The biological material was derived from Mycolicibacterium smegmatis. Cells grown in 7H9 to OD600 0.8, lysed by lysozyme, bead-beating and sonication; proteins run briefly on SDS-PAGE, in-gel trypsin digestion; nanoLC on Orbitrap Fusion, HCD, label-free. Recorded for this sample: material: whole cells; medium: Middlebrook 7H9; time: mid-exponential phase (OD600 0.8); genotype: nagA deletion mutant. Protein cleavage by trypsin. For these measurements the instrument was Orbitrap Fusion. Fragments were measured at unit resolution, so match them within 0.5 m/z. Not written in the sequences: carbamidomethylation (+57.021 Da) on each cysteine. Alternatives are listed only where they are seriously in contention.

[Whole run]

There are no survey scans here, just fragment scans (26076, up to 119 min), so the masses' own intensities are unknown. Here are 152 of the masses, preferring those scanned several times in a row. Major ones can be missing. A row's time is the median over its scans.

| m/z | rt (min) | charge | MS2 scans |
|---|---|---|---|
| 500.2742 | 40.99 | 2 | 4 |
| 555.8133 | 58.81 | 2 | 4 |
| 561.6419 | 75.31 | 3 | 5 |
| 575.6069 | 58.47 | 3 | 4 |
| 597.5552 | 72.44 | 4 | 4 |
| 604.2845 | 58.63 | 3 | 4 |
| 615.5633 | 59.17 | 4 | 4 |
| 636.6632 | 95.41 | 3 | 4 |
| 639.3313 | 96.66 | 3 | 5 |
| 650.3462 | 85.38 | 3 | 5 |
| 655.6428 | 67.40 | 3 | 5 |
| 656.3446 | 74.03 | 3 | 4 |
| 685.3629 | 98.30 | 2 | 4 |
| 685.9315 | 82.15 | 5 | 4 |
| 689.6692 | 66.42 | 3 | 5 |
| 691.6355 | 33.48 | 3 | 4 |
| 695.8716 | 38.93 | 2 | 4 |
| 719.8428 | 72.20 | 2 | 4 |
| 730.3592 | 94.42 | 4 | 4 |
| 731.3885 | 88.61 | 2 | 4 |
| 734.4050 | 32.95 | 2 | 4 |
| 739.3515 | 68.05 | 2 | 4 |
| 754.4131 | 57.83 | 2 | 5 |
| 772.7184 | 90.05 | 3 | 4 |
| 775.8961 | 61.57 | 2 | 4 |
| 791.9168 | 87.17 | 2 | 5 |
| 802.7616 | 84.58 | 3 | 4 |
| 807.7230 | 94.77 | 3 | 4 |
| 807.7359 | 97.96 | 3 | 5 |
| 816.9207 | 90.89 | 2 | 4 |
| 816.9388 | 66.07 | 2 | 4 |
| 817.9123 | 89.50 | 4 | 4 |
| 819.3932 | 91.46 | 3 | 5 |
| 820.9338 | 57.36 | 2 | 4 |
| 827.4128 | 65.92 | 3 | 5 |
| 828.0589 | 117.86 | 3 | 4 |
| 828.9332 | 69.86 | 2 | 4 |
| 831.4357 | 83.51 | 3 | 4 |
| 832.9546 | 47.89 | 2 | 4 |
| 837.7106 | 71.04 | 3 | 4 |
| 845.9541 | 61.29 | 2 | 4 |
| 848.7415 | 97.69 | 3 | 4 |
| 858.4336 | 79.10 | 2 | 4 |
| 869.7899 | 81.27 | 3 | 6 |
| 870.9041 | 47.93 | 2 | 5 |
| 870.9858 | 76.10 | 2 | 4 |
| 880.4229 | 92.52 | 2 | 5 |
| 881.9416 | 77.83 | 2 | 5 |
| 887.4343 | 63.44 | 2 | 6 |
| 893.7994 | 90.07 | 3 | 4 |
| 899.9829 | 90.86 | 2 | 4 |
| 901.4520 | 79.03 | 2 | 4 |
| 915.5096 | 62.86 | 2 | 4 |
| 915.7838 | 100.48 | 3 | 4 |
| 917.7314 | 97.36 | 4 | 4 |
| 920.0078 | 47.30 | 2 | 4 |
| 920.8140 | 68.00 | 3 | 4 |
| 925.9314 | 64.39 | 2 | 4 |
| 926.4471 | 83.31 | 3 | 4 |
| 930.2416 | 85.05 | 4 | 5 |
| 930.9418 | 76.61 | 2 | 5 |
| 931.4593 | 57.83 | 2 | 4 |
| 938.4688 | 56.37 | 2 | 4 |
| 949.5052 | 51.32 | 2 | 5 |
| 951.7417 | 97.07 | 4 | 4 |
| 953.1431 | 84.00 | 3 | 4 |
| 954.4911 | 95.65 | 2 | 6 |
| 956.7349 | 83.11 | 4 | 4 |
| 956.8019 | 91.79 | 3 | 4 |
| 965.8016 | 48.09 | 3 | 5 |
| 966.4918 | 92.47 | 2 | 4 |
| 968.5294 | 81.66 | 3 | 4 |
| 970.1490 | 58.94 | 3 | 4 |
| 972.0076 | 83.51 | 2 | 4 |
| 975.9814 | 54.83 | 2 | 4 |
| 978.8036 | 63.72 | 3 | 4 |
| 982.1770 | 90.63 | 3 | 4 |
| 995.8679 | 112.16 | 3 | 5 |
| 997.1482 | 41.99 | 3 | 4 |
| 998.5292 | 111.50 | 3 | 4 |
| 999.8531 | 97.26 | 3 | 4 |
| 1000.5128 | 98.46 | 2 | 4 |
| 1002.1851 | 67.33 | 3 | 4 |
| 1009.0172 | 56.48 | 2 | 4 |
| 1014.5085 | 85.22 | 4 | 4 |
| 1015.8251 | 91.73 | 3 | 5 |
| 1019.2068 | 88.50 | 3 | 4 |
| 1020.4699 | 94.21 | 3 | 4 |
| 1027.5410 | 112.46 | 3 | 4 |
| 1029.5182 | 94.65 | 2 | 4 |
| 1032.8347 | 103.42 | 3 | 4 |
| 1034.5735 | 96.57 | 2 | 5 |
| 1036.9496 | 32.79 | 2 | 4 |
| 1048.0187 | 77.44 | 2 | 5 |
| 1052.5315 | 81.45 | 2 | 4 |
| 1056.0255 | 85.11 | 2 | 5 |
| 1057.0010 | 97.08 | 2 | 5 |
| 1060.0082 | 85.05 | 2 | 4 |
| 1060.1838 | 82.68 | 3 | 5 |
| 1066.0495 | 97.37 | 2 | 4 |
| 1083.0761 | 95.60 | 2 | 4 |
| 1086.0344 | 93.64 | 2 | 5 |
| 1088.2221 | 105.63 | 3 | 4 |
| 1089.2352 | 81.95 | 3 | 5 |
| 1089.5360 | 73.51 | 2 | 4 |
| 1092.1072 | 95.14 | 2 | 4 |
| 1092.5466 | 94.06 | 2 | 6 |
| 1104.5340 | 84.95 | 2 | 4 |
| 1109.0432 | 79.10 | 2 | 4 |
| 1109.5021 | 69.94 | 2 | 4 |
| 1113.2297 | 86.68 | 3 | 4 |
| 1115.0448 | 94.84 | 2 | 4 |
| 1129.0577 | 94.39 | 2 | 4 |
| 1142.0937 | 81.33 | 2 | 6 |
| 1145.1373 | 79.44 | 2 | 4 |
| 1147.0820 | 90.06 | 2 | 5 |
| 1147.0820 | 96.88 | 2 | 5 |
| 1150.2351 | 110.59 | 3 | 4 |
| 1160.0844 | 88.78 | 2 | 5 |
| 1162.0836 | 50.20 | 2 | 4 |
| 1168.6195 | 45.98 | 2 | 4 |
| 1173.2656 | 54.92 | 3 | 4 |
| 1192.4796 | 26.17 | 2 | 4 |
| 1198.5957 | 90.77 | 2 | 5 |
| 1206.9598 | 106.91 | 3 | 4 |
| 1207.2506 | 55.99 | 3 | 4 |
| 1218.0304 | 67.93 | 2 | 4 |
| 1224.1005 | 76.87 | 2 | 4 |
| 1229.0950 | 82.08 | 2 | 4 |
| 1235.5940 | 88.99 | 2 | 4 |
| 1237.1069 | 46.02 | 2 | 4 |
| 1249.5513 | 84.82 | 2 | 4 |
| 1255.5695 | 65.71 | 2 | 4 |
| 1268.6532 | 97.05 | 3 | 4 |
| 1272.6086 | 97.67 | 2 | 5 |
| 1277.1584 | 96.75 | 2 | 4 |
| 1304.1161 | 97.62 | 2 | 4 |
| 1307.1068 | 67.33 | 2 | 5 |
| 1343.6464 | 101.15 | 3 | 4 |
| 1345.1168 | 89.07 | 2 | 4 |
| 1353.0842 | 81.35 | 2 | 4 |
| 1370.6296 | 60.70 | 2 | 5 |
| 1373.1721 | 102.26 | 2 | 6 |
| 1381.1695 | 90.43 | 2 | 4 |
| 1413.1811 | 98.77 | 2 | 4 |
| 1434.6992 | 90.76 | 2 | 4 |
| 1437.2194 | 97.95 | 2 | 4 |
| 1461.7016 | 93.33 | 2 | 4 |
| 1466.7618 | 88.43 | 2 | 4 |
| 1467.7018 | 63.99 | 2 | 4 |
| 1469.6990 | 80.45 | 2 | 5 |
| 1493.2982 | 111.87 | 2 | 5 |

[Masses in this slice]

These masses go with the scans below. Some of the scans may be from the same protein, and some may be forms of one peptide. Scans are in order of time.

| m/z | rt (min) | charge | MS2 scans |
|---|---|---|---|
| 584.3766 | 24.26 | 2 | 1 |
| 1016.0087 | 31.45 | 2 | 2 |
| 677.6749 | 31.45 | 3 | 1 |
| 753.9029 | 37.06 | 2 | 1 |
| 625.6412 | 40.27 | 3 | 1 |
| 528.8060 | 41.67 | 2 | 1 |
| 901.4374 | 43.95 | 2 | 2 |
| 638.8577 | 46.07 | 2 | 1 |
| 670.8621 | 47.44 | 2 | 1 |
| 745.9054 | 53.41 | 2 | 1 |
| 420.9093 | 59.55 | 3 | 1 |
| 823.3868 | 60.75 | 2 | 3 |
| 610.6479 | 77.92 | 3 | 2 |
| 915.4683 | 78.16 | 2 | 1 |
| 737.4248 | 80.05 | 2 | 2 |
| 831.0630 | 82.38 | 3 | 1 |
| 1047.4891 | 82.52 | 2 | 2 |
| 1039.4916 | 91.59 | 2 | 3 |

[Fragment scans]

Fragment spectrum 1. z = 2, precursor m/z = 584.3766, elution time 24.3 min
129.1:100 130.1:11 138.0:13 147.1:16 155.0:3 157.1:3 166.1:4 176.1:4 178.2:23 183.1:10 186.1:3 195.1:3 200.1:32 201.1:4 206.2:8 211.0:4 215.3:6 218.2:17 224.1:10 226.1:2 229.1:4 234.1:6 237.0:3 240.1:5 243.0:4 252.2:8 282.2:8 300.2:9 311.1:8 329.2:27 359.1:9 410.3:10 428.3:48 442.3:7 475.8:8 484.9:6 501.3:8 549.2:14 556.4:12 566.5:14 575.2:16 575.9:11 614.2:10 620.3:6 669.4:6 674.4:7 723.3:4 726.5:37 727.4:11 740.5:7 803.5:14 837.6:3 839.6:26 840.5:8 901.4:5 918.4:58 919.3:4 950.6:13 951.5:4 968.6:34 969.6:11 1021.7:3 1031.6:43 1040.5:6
Best match: AKELGLKPIAK - very strong
Protein: Acyl-CoA dehydrogenase (MSMEG_5199, A0R2Q7)
Assignments: y1-H2O = 129.1; y1 = 147.1; b2-NH3 = 183.1; b2 = 200.1; y2 = 218.2; b3-H2O = 311.1; b3 = 329.2; y4-H2O = 410.3; y4 = 428.3; b4 = 442.3; b9++ or y9-H2O++ = 475.8; y9++ = 484.9; y10++ = 549.2; y5 = 556.4; parent-H2O++ = 575.2; y6 = 669.4; y7 = 726.5; y7 M+1 = 727.4; b7 = 740.5; b8 = 837.6; y8 = 839.6; y8 M+1 = 840.5; b9 = 950.6; y9 = 968.6; y9 M+1 = 969.6; b10 = 1021.7

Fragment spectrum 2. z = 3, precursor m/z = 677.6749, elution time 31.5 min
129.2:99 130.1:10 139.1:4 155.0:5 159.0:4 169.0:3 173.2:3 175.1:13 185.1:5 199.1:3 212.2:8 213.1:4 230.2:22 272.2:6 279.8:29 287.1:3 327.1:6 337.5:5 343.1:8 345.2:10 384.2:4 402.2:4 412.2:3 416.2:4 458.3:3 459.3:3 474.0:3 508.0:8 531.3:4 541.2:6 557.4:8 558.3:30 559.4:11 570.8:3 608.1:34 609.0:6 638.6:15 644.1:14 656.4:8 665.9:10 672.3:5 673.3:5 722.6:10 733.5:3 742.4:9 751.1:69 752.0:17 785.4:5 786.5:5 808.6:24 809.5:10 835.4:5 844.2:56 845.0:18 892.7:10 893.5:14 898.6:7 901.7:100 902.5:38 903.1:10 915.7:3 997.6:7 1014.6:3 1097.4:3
Best match: TKDADGNDTVVLEDGGIRR - very strong
Protein: Acyl-CoA dehydrogenase (MSMEG_5199, A0R2Q7)
Assignments: b3++ = 173.2; y1 = 175.1; b2-H2O = 212.2; b2 = 230.2; y5++ = 279.8; b3-H2O = 327.1; b3 = 345.2; b4 = 416.2; y8++ = 458.3; y9++ = 508.0; b5 = 531.3; y10++ = 557.4; y5 = 558.3; y5 M+1 = 559.4; y11++ = 608.1; y18+++ = 644.1; y6-NH3 or y12-H2O++ = 656.4; y6 = 673.3; y13++ = 722.6; y14-NH3++ or y14-H2O++ = 742.4; y14++ = 751.1; y15++ = 808.6; y16++ = 844.2; y17-H2O++ = 892.7; y8-NH3 = 898.6; y17++ = 901.7; y8 = 915.7; y9 = 1014.6

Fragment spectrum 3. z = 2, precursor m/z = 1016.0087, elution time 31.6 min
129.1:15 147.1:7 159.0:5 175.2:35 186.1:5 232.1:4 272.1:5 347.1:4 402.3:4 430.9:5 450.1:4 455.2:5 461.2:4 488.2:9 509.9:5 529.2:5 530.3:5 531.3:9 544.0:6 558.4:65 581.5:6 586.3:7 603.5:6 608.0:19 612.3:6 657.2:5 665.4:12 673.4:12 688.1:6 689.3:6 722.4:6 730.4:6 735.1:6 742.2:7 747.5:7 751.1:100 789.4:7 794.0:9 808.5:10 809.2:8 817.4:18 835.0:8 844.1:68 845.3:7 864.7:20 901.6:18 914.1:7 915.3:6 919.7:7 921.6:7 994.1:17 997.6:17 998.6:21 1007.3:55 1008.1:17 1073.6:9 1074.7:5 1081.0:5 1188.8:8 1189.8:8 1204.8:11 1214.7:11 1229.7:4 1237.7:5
Same neutral mass as scan 2, in a different charge state and at about the same time. The peaks in common include scan 2's y5, y6, y11++, y13++, y14++, y15++, y16++ and y17++.
Best match: TKDADGNDTVVLEDGGIRR - very strong
Protein: Acyl-CoA dehydrogenase (MSMEG_5199, A0R2Q7)
Assignments: y1 = 175.2; b5 = 531.3; y5 = 558.4; y11++ = 608.0; y12++ = 665.4; y6 = 673.4; y13++ = 722.4; y14++ = 751.1; a8 = 789.4; y15++ = 808.5; b8 = 817.4; y16-H2O++ = 835.0; y16++ = 844.1; y17++ = 901.6; y9-NH3 = 997.6; parent-H2O++ = 1007.3; y11 = 1214.7; b12 = 1229.7

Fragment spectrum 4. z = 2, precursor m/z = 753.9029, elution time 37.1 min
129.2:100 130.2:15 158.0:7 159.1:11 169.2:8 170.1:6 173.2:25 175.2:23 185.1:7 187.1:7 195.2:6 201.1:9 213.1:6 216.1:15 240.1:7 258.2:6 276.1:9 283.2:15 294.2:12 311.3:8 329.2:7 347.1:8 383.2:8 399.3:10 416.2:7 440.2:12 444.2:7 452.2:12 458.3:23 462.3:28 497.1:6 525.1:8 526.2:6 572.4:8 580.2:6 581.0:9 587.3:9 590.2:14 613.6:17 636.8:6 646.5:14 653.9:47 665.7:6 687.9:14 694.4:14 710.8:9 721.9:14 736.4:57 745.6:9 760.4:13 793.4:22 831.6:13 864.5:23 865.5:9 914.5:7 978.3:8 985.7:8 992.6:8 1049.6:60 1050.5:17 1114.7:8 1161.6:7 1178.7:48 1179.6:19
Best match: GGTIEAM[Oxidation]AGIKPAFK - very strong
Protein: Acyl-CoA dehydrogenase (MSMEG_5199, A0R2Q7)
Assignments: y1-H2O = 129.2; b3 = 216.1; y2-H2O = 276.1; y2 = 294.2; b4-H2O = 311.3; b4 = 329.2; y3-H2O = 347.1; y8++ = 416.2; b5-H2O = 440.2; y4-H2O = 444.2; b5 = 458.3; y4 = 462.3; y5-H2O = 572.4; y11-H2O++ = 581.0; y12++ = 646.5; y13-H2O++ = 687.9; y7 = 760.4; y8 = 831.6; y10 = 1049.6; y10 M+1 = 1050.5; a12 = 1114.7; y11-NH3 = 1161.6; y11 = 1178.7; y11 M+1 = 1179.6

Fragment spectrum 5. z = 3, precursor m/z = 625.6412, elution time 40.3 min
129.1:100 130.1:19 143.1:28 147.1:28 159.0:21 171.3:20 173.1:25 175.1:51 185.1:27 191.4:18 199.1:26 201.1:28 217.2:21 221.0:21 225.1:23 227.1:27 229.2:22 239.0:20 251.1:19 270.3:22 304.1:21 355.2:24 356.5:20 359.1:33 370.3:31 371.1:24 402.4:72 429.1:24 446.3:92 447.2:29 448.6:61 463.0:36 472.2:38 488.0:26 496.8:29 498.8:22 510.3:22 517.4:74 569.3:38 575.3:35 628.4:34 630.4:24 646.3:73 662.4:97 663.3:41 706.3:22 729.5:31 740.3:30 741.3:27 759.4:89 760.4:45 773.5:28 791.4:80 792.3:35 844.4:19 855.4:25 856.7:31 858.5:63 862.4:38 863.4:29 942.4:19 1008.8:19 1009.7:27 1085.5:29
Relative to scan 3, this peptide measures about 156.10 Da lighter. Shared peaks include that scan's y1. Shifted by that mass: scan 3's y5 to 402.4 (y4 here), y6 to 517.4 (y5 here).
Best match: TKDADGNDTVVLEDGGIR - strong
Protein: Acyl-CoA dehydrogenase (MSMEG_5199, A0R2Q7)
Assignments: b3++ or y3++ = 173.1; y1 = 175.1; y2-H2O = 270.3; y4 = 402.4; y5 = 517.4; y6 = 646.3; y7 = 759.4; y7 M+1 = 760.4; y8 = 858.5

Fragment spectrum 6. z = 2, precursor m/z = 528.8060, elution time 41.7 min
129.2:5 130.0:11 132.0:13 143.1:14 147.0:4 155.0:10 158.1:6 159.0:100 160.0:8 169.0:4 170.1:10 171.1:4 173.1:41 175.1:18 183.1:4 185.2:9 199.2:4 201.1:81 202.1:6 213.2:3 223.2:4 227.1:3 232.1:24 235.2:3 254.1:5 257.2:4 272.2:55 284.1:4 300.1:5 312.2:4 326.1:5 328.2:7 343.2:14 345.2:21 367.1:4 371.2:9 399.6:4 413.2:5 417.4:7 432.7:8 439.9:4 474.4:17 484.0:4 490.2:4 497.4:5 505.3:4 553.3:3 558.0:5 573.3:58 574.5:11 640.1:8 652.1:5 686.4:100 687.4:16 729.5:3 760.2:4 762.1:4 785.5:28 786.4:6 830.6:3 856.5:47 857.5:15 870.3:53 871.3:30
Best match: AEAVIVEAVR - very strong
Protein: Acyl-CoA dehydrogenase (MSMEG_5199, A0R2Q7)
Assignments: y1-NH3 = 158.1; a2 = 173.1; y1 = 175.1; b2-H2O = 183.1; b2 = 201.1; b3-H2O = 254.1; y2-NH3 = 257.2; b3 = 272.2; y3-NH3 = 328.2; a4 = 343.2; y3 = 345.2; b4 = 371.2; y4 = 474.4; y5 = 573.3; y5 M+1 = 574.5; y6 = 686.4; y6 M+1 = 687.4; y7 = 785.5; y7 M+1 = 786.4; y8 = 856.5; y8 M+1 = 857.5

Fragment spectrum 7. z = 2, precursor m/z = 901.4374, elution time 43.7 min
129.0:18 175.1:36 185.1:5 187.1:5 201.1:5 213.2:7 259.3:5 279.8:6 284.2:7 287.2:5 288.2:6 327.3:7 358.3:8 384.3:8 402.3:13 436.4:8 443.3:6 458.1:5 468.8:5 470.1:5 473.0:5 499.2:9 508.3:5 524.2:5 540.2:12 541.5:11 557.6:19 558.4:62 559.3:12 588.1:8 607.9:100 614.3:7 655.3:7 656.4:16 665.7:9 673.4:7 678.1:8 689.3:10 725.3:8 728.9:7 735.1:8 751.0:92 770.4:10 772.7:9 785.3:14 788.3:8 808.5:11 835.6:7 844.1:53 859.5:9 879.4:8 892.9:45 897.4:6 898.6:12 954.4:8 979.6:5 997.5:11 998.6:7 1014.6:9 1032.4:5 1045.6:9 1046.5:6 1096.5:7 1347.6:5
Against scan 3, the neutral mass is about 229.14 Da lighter. Shared peaks include scan 3's y1, y5, y6, y11++, y12++, y14++, y15++ and y16++. Shifted by that mass: that scan's b8 to 588.1 (b6 here).
Best match: DADGNDTVVLEDGGIRR - very strong
Protein: Acyl-CoA dehydrogenase (MSMEG_5199, A0R2Q7)
Assignments: y1 = 175.1; b2 = 187.1; b3-H2O = 284.2; b5 = 473.0; y5-NH3 = 541.5; y10++ = 557.6; y5 = 558.4; y5 M+1 = 559.3; b6 = 588.1; y11++ = 607.9; y6-H2O = 655.3; y6-NH3 or y12-H2O++ = 656.4; y12++ = 665.7; y6 = 673.4; b7 = 689.3; y14++ = 751.0; b8-H2O = 770.4; y7-NH3 = 785.3; b8 = 788.3; y15++ = 808.5; y16++ = 844.1; a9 = 859.5; parent-H2O++ = 892.9; y8-H2O = 897.4; y8-NH3 = 898.6; y9-NH3 = 997.5; y9-NH3 M+1 = 998.6; y9 = 1014.6; y10-NH3 = 1096.5

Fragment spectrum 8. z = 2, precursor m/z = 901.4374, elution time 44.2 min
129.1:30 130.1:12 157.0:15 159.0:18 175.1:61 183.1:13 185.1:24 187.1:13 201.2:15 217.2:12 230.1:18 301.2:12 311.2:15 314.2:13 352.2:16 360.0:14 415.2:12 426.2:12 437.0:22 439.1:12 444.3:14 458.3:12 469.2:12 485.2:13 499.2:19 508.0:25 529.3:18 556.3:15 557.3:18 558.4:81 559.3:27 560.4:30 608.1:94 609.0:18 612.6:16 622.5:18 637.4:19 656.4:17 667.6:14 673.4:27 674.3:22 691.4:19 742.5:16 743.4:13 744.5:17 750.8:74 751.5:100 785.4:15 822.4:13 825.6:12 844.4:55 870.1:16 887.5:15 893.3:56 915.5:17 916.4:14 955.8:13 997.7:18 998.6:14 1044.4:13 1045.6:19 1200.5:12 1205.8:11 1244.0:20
The same precursor as scan 7 and at about the same time. The peaks in common include that scan's b2, y1, y5, y6, y11++, y14++ and y16++.
Best match: DADGNDTVVLEDGGIRR - very strong
Protein: Acyl-CoA dehydrogenase (MSMEG_5199, A0R2Q7)
Assignments: a2 = 159.0; y1 = 175.1; b2 = 187.1; y2-NH3 = 314.2; y3 = 444.3; y8++ = 458.3; y9++ = 508.0; y5 = 558.4; y5 M+1 = 559.3; a6 = 560.4; y11++ = 608.1; y6-NH3 or y12-H2O++ = 656.4; y6 = 673.4; y14++ = 750.8; y7-NH3 = 785.4; y16++ = 844.4; b9 = 887.5; parent-NH3++ = 893.3; y8 = 915.5; y9-NH3 = 997.7; y9-NH3 M+1 = 998.6

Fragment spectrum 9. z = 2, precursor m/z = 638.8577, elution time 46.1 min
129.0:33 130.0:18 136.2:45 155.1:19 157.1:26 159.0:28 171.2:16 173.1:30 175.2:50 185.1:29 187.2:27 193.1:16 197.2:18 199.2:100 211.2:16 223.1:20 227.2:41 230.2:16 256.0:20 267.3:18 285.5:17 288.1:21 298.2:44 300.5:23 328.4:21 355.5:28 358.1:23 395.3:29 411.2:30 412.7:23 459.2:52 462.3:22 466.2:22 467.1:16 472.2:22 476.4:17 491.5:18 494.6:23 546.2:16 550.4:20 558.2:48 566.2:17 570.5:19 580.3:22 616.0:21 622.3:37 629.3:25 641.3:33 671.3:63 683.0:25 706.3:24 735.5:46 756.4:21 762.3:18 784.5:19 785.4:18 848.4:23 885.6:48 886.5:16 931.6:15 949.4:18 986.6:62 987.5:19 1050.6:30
Best match: ILTTLLYHM[Oxidation]R - very strong
Protein: Acyl-CoA dehydrogenase (MSMEG_5199, A0R2Q7)
Assignments: imm Y = 136.2; y1-H2O = 157.1; y1 = 175.2; a2 = 199.2; b2 = 227.2; b4-H2O = 411.2; y3 = 459.2; y4 = 622.3; y5 = 735.5; y6 = 848.4; y7 = 949.4; y8 = 1050.6

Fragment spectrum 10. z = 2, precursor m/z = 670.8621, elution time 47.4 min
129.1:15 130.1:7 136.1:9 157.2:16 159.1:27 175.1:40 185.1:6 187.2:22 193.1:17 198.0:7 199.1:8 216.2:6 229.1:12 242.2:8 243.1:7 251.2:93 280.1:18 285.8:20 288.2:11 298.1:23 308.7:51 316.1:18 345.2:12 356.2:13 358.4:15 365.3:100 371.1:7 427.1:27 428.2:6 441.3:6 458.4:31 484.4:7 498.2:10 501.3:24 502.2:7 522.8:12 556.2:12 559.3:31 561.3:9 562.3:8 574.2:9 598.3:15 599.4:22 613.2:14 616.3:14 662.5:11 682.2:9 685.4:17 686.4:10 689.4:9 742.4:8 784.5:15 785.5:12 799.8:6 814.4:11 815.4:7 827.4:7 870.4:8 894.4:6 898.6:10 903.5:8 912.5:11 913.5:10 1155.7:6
Best match: SVELQVGQEVPR - very strong
Protein: UvrABC system protein B (uvrB, A0QYX0)
Assignments: y1-H2O = 157.2; a2 = 159.1; y1 = 175.1; b2 = 187.2; a3 = 288.2; b3-H2O = 298.1; b3 = 316.1; y6 = 685.4; y6 M+1 = 686.4; y7 = 784.5; y8-H2O = 894.4; y8 = 912.5

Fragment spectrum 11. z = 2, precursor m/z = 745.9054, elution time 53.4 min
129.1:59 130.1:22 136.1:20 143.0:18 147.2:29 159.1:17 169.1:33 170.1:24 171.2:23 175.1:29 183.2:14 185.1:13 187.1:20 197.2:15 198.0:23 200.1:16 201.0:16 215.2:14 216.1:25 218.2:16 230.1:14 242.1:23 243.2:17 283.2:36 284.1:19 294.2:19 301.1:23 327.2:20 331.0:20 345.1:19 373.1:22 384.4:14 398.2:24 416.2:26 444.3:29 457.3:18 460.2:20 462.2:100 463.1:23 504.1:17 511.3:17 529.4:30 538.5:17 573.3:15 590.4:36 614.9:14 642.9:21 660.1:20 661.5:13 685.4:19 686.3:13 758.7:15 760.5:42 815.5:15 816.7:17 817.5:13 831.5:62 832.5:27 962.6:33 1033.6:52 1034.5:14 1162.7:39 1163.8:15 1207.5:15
Relative to scan 4, the neutral mass is about 16.00 Da lighter. The peaks in common include that scan's b3, y2, y4, y7 and y8. Moved by the same mass: that scan's y10 to 1033.6, y11 to 1162.7.
Best match: GGTIEAMAGIKPAFK - very strong
Protein: Acyl-CoA dehydrogenase (MSMEG_5199, A0R2Q7)
Assignments: y1-H2O = 129.1; y1 = 147.2; b3-H2O = 198.0; b3 = 216.1; y2 = 294.2; y4-H2O = 444.3; y4 = 462.2; y4 M+1 = 463.1; b6-H2O = 511.3; b6 = 529.4; y5-NH3 = 573.3; y5 = 590.4; y6-H2O = 685.4; y7 = 760.5; y8 = 831.5; y8 M+1 = 832.5; y9 = 962.6; y10 = 1033.6; y10 M+1 = 1034.5; y11 = 1162.7; y11 M+1 = 1163.8

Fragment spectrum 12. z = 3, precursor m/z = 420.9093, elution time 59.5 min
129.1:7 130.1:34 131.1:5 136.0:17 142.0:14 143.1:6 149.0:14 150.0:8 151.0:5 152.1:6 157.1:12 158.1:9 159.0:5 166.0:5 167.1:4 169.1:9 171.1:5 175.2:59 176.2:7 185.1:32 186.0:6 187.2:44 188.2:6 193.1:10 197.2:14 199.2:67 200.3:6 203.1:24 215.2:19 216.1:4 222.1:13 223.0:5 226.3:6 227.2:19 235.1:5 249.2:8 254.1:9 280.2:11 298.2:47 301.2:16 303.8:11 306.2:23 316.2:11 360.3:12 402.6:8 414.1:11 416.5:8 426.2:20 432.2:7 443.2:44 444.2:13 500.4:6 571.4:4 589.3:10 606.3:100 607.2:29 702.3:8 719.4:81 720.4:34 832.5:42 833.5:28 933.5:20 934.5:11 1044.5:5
Against scan 9, the neutral mass is about 15.99 Da lighter. Shared peaks include that scan's b2 and y1. Moved by the same mass: scan 9's y3 to 443.2, y4 to 606.3, y5 to 719.4, y6 to 832.5, y7 to 933.5.
Best match: ILTTLLYHMR - very strong
Protein: Acyl-CoA dehydrogenase (MSMEG_5199, A0R2Q7)
Assignments: imm Y = 136.0; y1-H2O = 157.1; y1 = 175.2; a2 = 199.2; b4++ = 215.2; y3++ = 222.1; b2 = 227.2; y4++ = 303.8; y2 = 306.2; y5++ = 360.3; y3-NH3 = 426.2; y3 = 443.2; y3 M+1 = 444.2; y4-NH3 = 589.3; y4 = 606.3; y4 M+1 = 607.2; y5-NH3 = 702.3; y5 = 719.4; y5 M+1 = 720.4; y6 = 832.5; y6 M+1 = 833.5; y7 = 933.5; y7 M+1 = 934.5

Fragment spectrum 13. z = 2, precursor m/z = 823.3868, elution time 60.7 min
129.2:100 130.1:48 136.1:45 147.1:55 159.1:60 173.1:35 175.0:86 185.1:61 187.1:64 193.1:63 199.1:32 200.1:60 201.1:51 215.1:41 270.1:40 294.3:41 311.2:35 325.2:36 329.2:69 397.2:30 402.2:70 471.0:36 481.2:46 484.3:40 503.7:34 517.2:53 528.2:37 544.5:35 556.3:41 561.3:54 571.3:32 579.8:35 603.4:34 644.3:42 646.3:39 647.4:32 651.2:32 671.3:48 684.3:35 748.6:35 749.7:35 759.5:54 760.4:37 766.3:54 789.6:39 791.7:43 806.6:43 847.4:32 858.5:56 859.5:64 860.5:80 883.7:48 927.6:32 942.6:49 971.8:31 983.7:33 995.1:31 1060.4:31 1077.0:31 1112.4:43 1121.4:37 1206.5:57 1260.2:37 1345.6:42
Relative to scan 7, the neutral mass is about 156.10 Da lighter. Shared peaks include that scan's b2 and y1. Moved by the same mass: scan 7's y5 to 402.2 (y4 here), y6 to 517.2 (y5 here), y9 to 858.5 (y8 here).
Best match: DADGNDTVVLEDGGIR - very strong
Protein: Acyl-CoA dehydrogenase (MSMEG_5199, A0R2Q7)
Assignments: a2 = 159.1; y1 = 175.0; b2 = 187.1; y4 = 402.2; y5 = 517.2; y12++ = 644.3; y6 = 646.3; y7 = 759.5; y8 = 858.5

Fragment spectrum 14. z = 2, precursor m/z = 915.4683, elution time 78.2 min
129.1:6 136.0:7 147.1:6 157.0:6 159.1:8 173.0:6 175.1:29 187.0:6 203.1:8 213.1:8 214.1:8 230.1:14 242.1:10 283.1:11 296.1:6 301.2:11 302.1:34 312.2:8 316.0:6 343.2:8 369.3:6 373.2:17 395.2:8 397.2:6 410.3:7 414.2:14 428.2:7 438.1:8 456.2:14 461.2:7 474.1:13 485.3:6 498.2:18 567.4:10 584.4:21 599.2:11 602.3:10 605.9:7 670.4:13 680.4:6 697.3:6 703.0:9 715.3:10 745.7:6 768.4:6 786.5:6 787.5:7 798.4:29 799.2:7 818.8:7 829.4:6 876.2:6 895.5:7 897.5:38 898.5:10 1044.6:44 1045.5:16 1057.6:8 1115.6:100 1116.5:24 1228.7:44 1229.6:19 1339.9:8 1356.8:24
Best match: SDVATQIAFVQATWHR - very strong
Protein: 6,7-dimethyl-8-ribityllumazine synthase (ribH, A0R6M2)
Assignments: imm W = 159.1; y1 or a2 = 175.1; b2 = 203.1; b3 = 302.1; y2 = 312.2; b4 = 373.2; b5-H2O = 456.2; b5 = 474.1; y3 = 498.2; b6-H2O = 584.4; y4 = 599.2; b6 = 602.3; y10-H2O++ = 605.9; y5 = 670.4; b7-H2O = 697.3; b7 = 715.3; b8-H2O = 768.4; b8 = 786.5; y6 = 798.4; y6 M+1 = 799.2; y7 = 897.5; y7 M+1 = 898.5; y8 = 1044.6; y8 M+1 = 1045.5; y9 = 1115.6; y9 M+1 = 1116.5; y10 = 1228.7; y10 M+1 = 1229.6; y11 = 1356.8

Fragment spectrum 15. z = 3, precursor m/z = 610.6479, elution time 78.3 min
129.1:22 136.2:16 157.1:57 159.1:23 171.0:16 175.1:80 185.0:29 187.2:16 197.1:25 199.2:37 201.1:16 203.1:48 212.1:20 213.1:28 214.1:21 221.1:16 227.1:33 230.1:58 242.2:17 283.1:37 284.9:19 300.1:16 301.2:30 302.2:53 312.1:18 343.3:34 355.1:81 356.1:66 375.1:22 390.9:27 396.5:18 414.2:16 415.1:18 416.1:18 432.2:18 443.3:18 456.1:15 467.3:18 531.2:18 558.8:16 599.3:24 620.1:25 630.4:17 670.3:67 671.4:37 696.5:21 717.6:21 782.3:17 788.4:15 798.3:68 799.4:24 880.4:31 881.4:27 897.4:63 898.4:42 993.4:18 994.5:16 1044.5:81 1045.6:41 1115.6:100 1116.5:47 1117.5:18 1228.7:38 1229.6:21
Same neutral mass as scan 14, in a different charge state and at about the same time. Recurring here: that scan's y2, y4, y5, y6, y7, y8, y9 and y10.
Best match: SDVATQIAFVQATWHR - very strong
Protein: 6,7-dimethyl-8-ribityllumazine synthase (ribH, A0R6M2)
Assignments: y1-H2O = 157.1; imm W = 159.1; y1 = 175.1; b2-H2O = 185.0; b4++ = 187.2; b2 = 203.1; b3 = 302.2; y2 = 312.1; b5-H2O = 456.1; b9++ = 467.3; y4 = 599.3; y5 = 670.3; y5 M+1 = 671.4; y6 = 798.3; y6 M+1 = 799.4; y7-NH3 = 880.4; y7 = 897.4; y7 M+1 = 898.4; y8 = 1044.5; y8 M+1 = 1045.6; y9 = 1115.6; y9 M+1 = 1116.5; y10 = 1228.7; y10 M+1 = 1229.6

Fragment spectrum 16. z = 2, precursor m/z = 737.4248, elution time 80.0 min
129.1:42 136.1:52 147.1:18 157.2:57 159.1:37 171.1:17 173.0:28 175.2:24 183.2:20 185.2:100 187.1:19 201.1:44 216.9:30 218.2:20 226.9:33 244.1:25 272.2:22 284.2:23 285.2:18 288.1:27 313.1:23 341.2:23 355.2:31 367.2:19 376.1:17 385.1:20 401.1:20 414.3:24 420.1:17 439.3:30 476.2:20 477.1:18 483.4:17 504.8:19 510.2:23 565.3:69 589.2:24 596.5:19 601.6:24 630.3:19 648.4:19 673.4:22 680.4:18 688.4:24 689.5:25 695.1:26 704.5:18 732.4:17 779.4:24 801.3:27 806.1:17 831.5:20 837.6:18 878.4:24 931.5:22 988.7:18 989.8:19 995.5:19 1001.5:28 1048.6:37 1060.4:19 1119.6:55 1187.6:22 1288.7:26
Best match: AIVAAGLVVDGGIYR - very strong
Protein: 6,7-dimethyl-8-ribityllumazine synthase (ribH, A0R6M2)
Assignments: imm Y = 136.1; a2 = 157.2; y1 = 175.2; b2 = 185.2; b3 = 284.2; b4 = 355.2; b6 = 483.4; y5 = 565.3; b7 = 596.5; y6 = 680.4; y7 = 779.4; y8 = 878.4; y10 = 1048.6; y11 = 1119.6

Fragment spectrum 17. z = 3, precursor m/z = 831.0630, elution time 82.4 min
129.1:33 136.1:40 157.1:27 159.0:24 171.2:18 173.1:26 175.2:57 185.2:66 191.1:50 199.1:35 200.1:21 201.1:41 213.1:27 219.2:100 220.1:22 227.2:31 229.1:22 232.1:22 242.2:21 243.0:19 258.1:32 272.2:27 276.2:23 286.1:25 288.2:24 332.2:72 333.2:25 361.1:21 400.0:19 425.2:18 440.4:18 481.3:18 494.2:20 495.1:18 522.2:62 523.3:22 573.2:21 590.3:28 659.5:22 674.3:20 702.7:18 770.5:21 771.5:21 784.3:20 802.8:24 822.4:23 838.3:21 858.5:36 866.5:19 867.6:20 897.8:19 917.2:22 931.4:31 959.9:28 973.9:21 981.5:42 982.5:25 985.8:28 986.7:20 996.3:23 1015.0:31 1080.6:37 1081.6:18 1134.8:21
Best match: AFLLQGGDCAETFVDNTEPHIR selected as M+1 - strong
Protein: Phospho-2-dehydro-3-deoxyheptonate aldolase AroG (aroG, A0R033)
Assignments: y1-H2O = 157.1; y1 = 175.2; a2 = 191.1; b2-H2O = 201.1; b2 = 219.2; y2 = 288.2; b3 = 332.2; y3 = 425.2; y4 = 522.2; y4 M+1 = 523.3; y7 = 866.5; y16++ = 931.4; y17++ = 959.9; y8 = 981.5; y8 M+1 = 982.5; y9 = 1080.6; y9 M+1 = 1081.6

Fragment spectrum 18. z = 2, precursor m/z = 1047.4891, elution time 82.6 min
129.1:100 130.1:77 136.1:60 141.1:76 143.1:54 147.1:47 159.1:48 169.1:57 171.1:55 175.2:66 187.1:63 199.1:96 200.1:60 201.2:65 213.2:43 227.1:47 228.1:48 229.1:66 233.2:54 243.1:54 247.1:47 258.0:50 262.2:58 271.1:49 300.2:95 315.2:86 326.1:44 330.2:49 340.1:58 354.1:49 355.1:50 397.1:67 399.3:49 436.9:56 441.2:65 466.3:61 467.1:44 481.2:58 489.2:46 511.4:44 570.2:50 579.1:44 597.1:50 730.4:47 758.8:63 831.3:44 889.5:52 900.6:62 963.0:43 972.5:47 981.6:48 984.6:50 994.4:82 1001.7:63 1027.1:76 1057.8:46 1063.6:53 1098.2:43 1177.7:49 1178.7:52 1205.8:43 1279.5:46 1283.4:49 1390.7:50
Best match: TPNQGVGAEM[Oxidation]IAEQWGFSR - strong
Protein: Acyl-CoA dehydrogenase (MSMEG_5199, A0R2Q7)
Assignments: imm W = 159.1; a2 = 171.1; y1 = 175.2; b2 = 199.1; y2 = 262.2; b4 = 441.2; y4 = 466.3; b5-NH3 = 481.2

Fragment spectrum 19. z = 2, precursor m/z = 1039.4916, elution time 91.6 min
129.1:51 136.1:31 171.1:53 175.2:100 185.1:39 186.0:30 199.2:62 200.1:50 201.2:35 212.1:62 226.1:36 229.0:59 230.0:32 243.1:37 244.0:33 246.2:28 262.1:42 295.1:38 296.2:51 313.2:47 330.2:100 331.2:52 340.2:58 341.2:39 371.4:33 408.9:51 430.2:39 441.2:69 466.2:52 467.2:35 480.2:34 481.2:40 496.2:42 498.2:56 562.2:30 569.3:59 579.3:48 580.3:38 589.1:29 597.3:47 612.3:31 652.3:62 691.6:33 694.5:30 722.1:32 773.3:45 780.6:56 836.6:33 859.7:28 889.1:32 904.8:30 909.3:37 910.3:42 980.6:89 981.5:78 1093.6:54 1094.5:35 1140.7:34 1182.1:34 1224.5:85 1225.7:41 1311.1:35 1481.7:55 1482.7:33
Against scan 18, the neutral mass is about 15.99 Da lighter. Recurring here: scan 18's b2, b4, y1, y2 and y4.
Best match: TPNQGVGAEMIAEQWGFSR - very strong
Protein: Acyl-CoA dehydrogenase (MSMEG_5199, A0R2Q7)
Assignments: a2 = 171.1; y1 = 175.2; b2 = 199.2; y2 = 262.1; b3 = 313.2; b4 = 441.2; y4 = 466.2; b5-H2O = 480.2; b5-NH3 = 481.2; b5 = 498.2; b6-H2O = 579.3; b6 = 597.3; y5 = 652.3; y8 = 980.6; y9 = 1093.6; y9 M+1 = 1094.5; y10 = 1224.5; y10 M+1 = 1225.7; y13 = 1481.7; y13 M+1 = 1482.7

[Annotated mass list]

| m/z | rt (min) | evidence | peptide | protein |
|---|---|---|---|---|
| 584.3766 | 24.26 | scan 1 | AKELGLKPIAK | Acyl-CoA dehydrogenase (A0R2Q7) |
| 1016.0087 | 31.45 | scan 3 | TKDADGNDTVVLEDGGIRR | Acyl-CoA dehydrogenase (A0R2Q7) |
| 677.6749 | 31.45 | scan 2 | TKDADGNDTVVLEDGGIRR | Acyl-CoA dehydrogenase (A0R2Q7) |
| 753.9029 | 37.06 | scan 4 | GGTIEAM[Oxidation]AGIKPAFK | Acyl-CoA dehydrogenase (A0R2Q7) |
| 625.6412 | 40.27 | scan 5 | TKDADGNDTVVLEDGGIR | Acyl-CoA dehydrogenase (A0R2Q7) |
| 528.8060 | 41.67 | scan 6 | AEAVIVEAVR | Acyl-CoA dehydrogenase (A0R2Q7) |
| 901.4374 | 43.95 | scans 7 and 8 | DADGNDTVVLEDGGIRR | Acyl-CoA dehydrogenase (A0R2Q7) |
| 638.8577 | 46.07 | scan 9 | ILTTLLYHM[Oxidation]R | Acyl-CoA dehydrogenase (A0R2Q7) |
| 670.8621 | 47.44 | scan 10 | SVELQVGQEVPR | uvrB |
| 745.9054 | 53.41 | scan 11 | GGTIEAMAGIKPAFK | Acyl-CoA dehydrogenase (A0R2Q7) |
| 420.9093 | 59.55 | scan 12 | ILTTLLYHMR | Acyl-CoA dehydrogenase (A0R2Q7) |
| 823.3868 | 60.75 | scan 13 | DADGNDTVVLEDGGIR | Acyl-CoA dehydrogenase (A0R2Q7) |
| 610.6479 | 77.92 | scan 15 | SDVATQIAFVQATWHR | ribH |
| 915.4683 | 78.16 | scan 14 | SDVATQIAFVQATWHR | ribH |
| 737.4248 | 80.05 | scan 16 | AIVAAGLVVDGGIYR | ribH |
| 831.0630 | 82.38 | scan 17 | AFLLQGGDCAETFVDNTEPHIR selected as M+1 | aroG |
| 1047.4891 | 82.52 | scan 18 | TPNQGVGAEM[Oxidation]IAEQWGFSR | Acyl-CoA dehydrogenase (A0R2Q7) |
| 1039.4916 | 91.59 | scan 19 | TPNQGVGAEMIAEQWGFSR | Acyl-CoA dehydrogenase (A0R2Q7) |

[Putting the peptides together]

- Scans 1, 2, 3, 4, 5, 6, 7, 8, 9, 11, 12, 13, 18 and 19: 9 peptides of Acyl-CoA dehydrogenase (MSMEG_5199, A0R2Q7). These scans cover residues 2-11, 146-164, 196-229, 257-267 and 350-359 of its 385 residues.
- Scans 14, 15 and 16: 2 peptides of 6,7-dimethyl-8-ribityllumazine synthase (ribH, A0R6M2). These scans cover residues 2-17 and 67-81 of its 150 residues.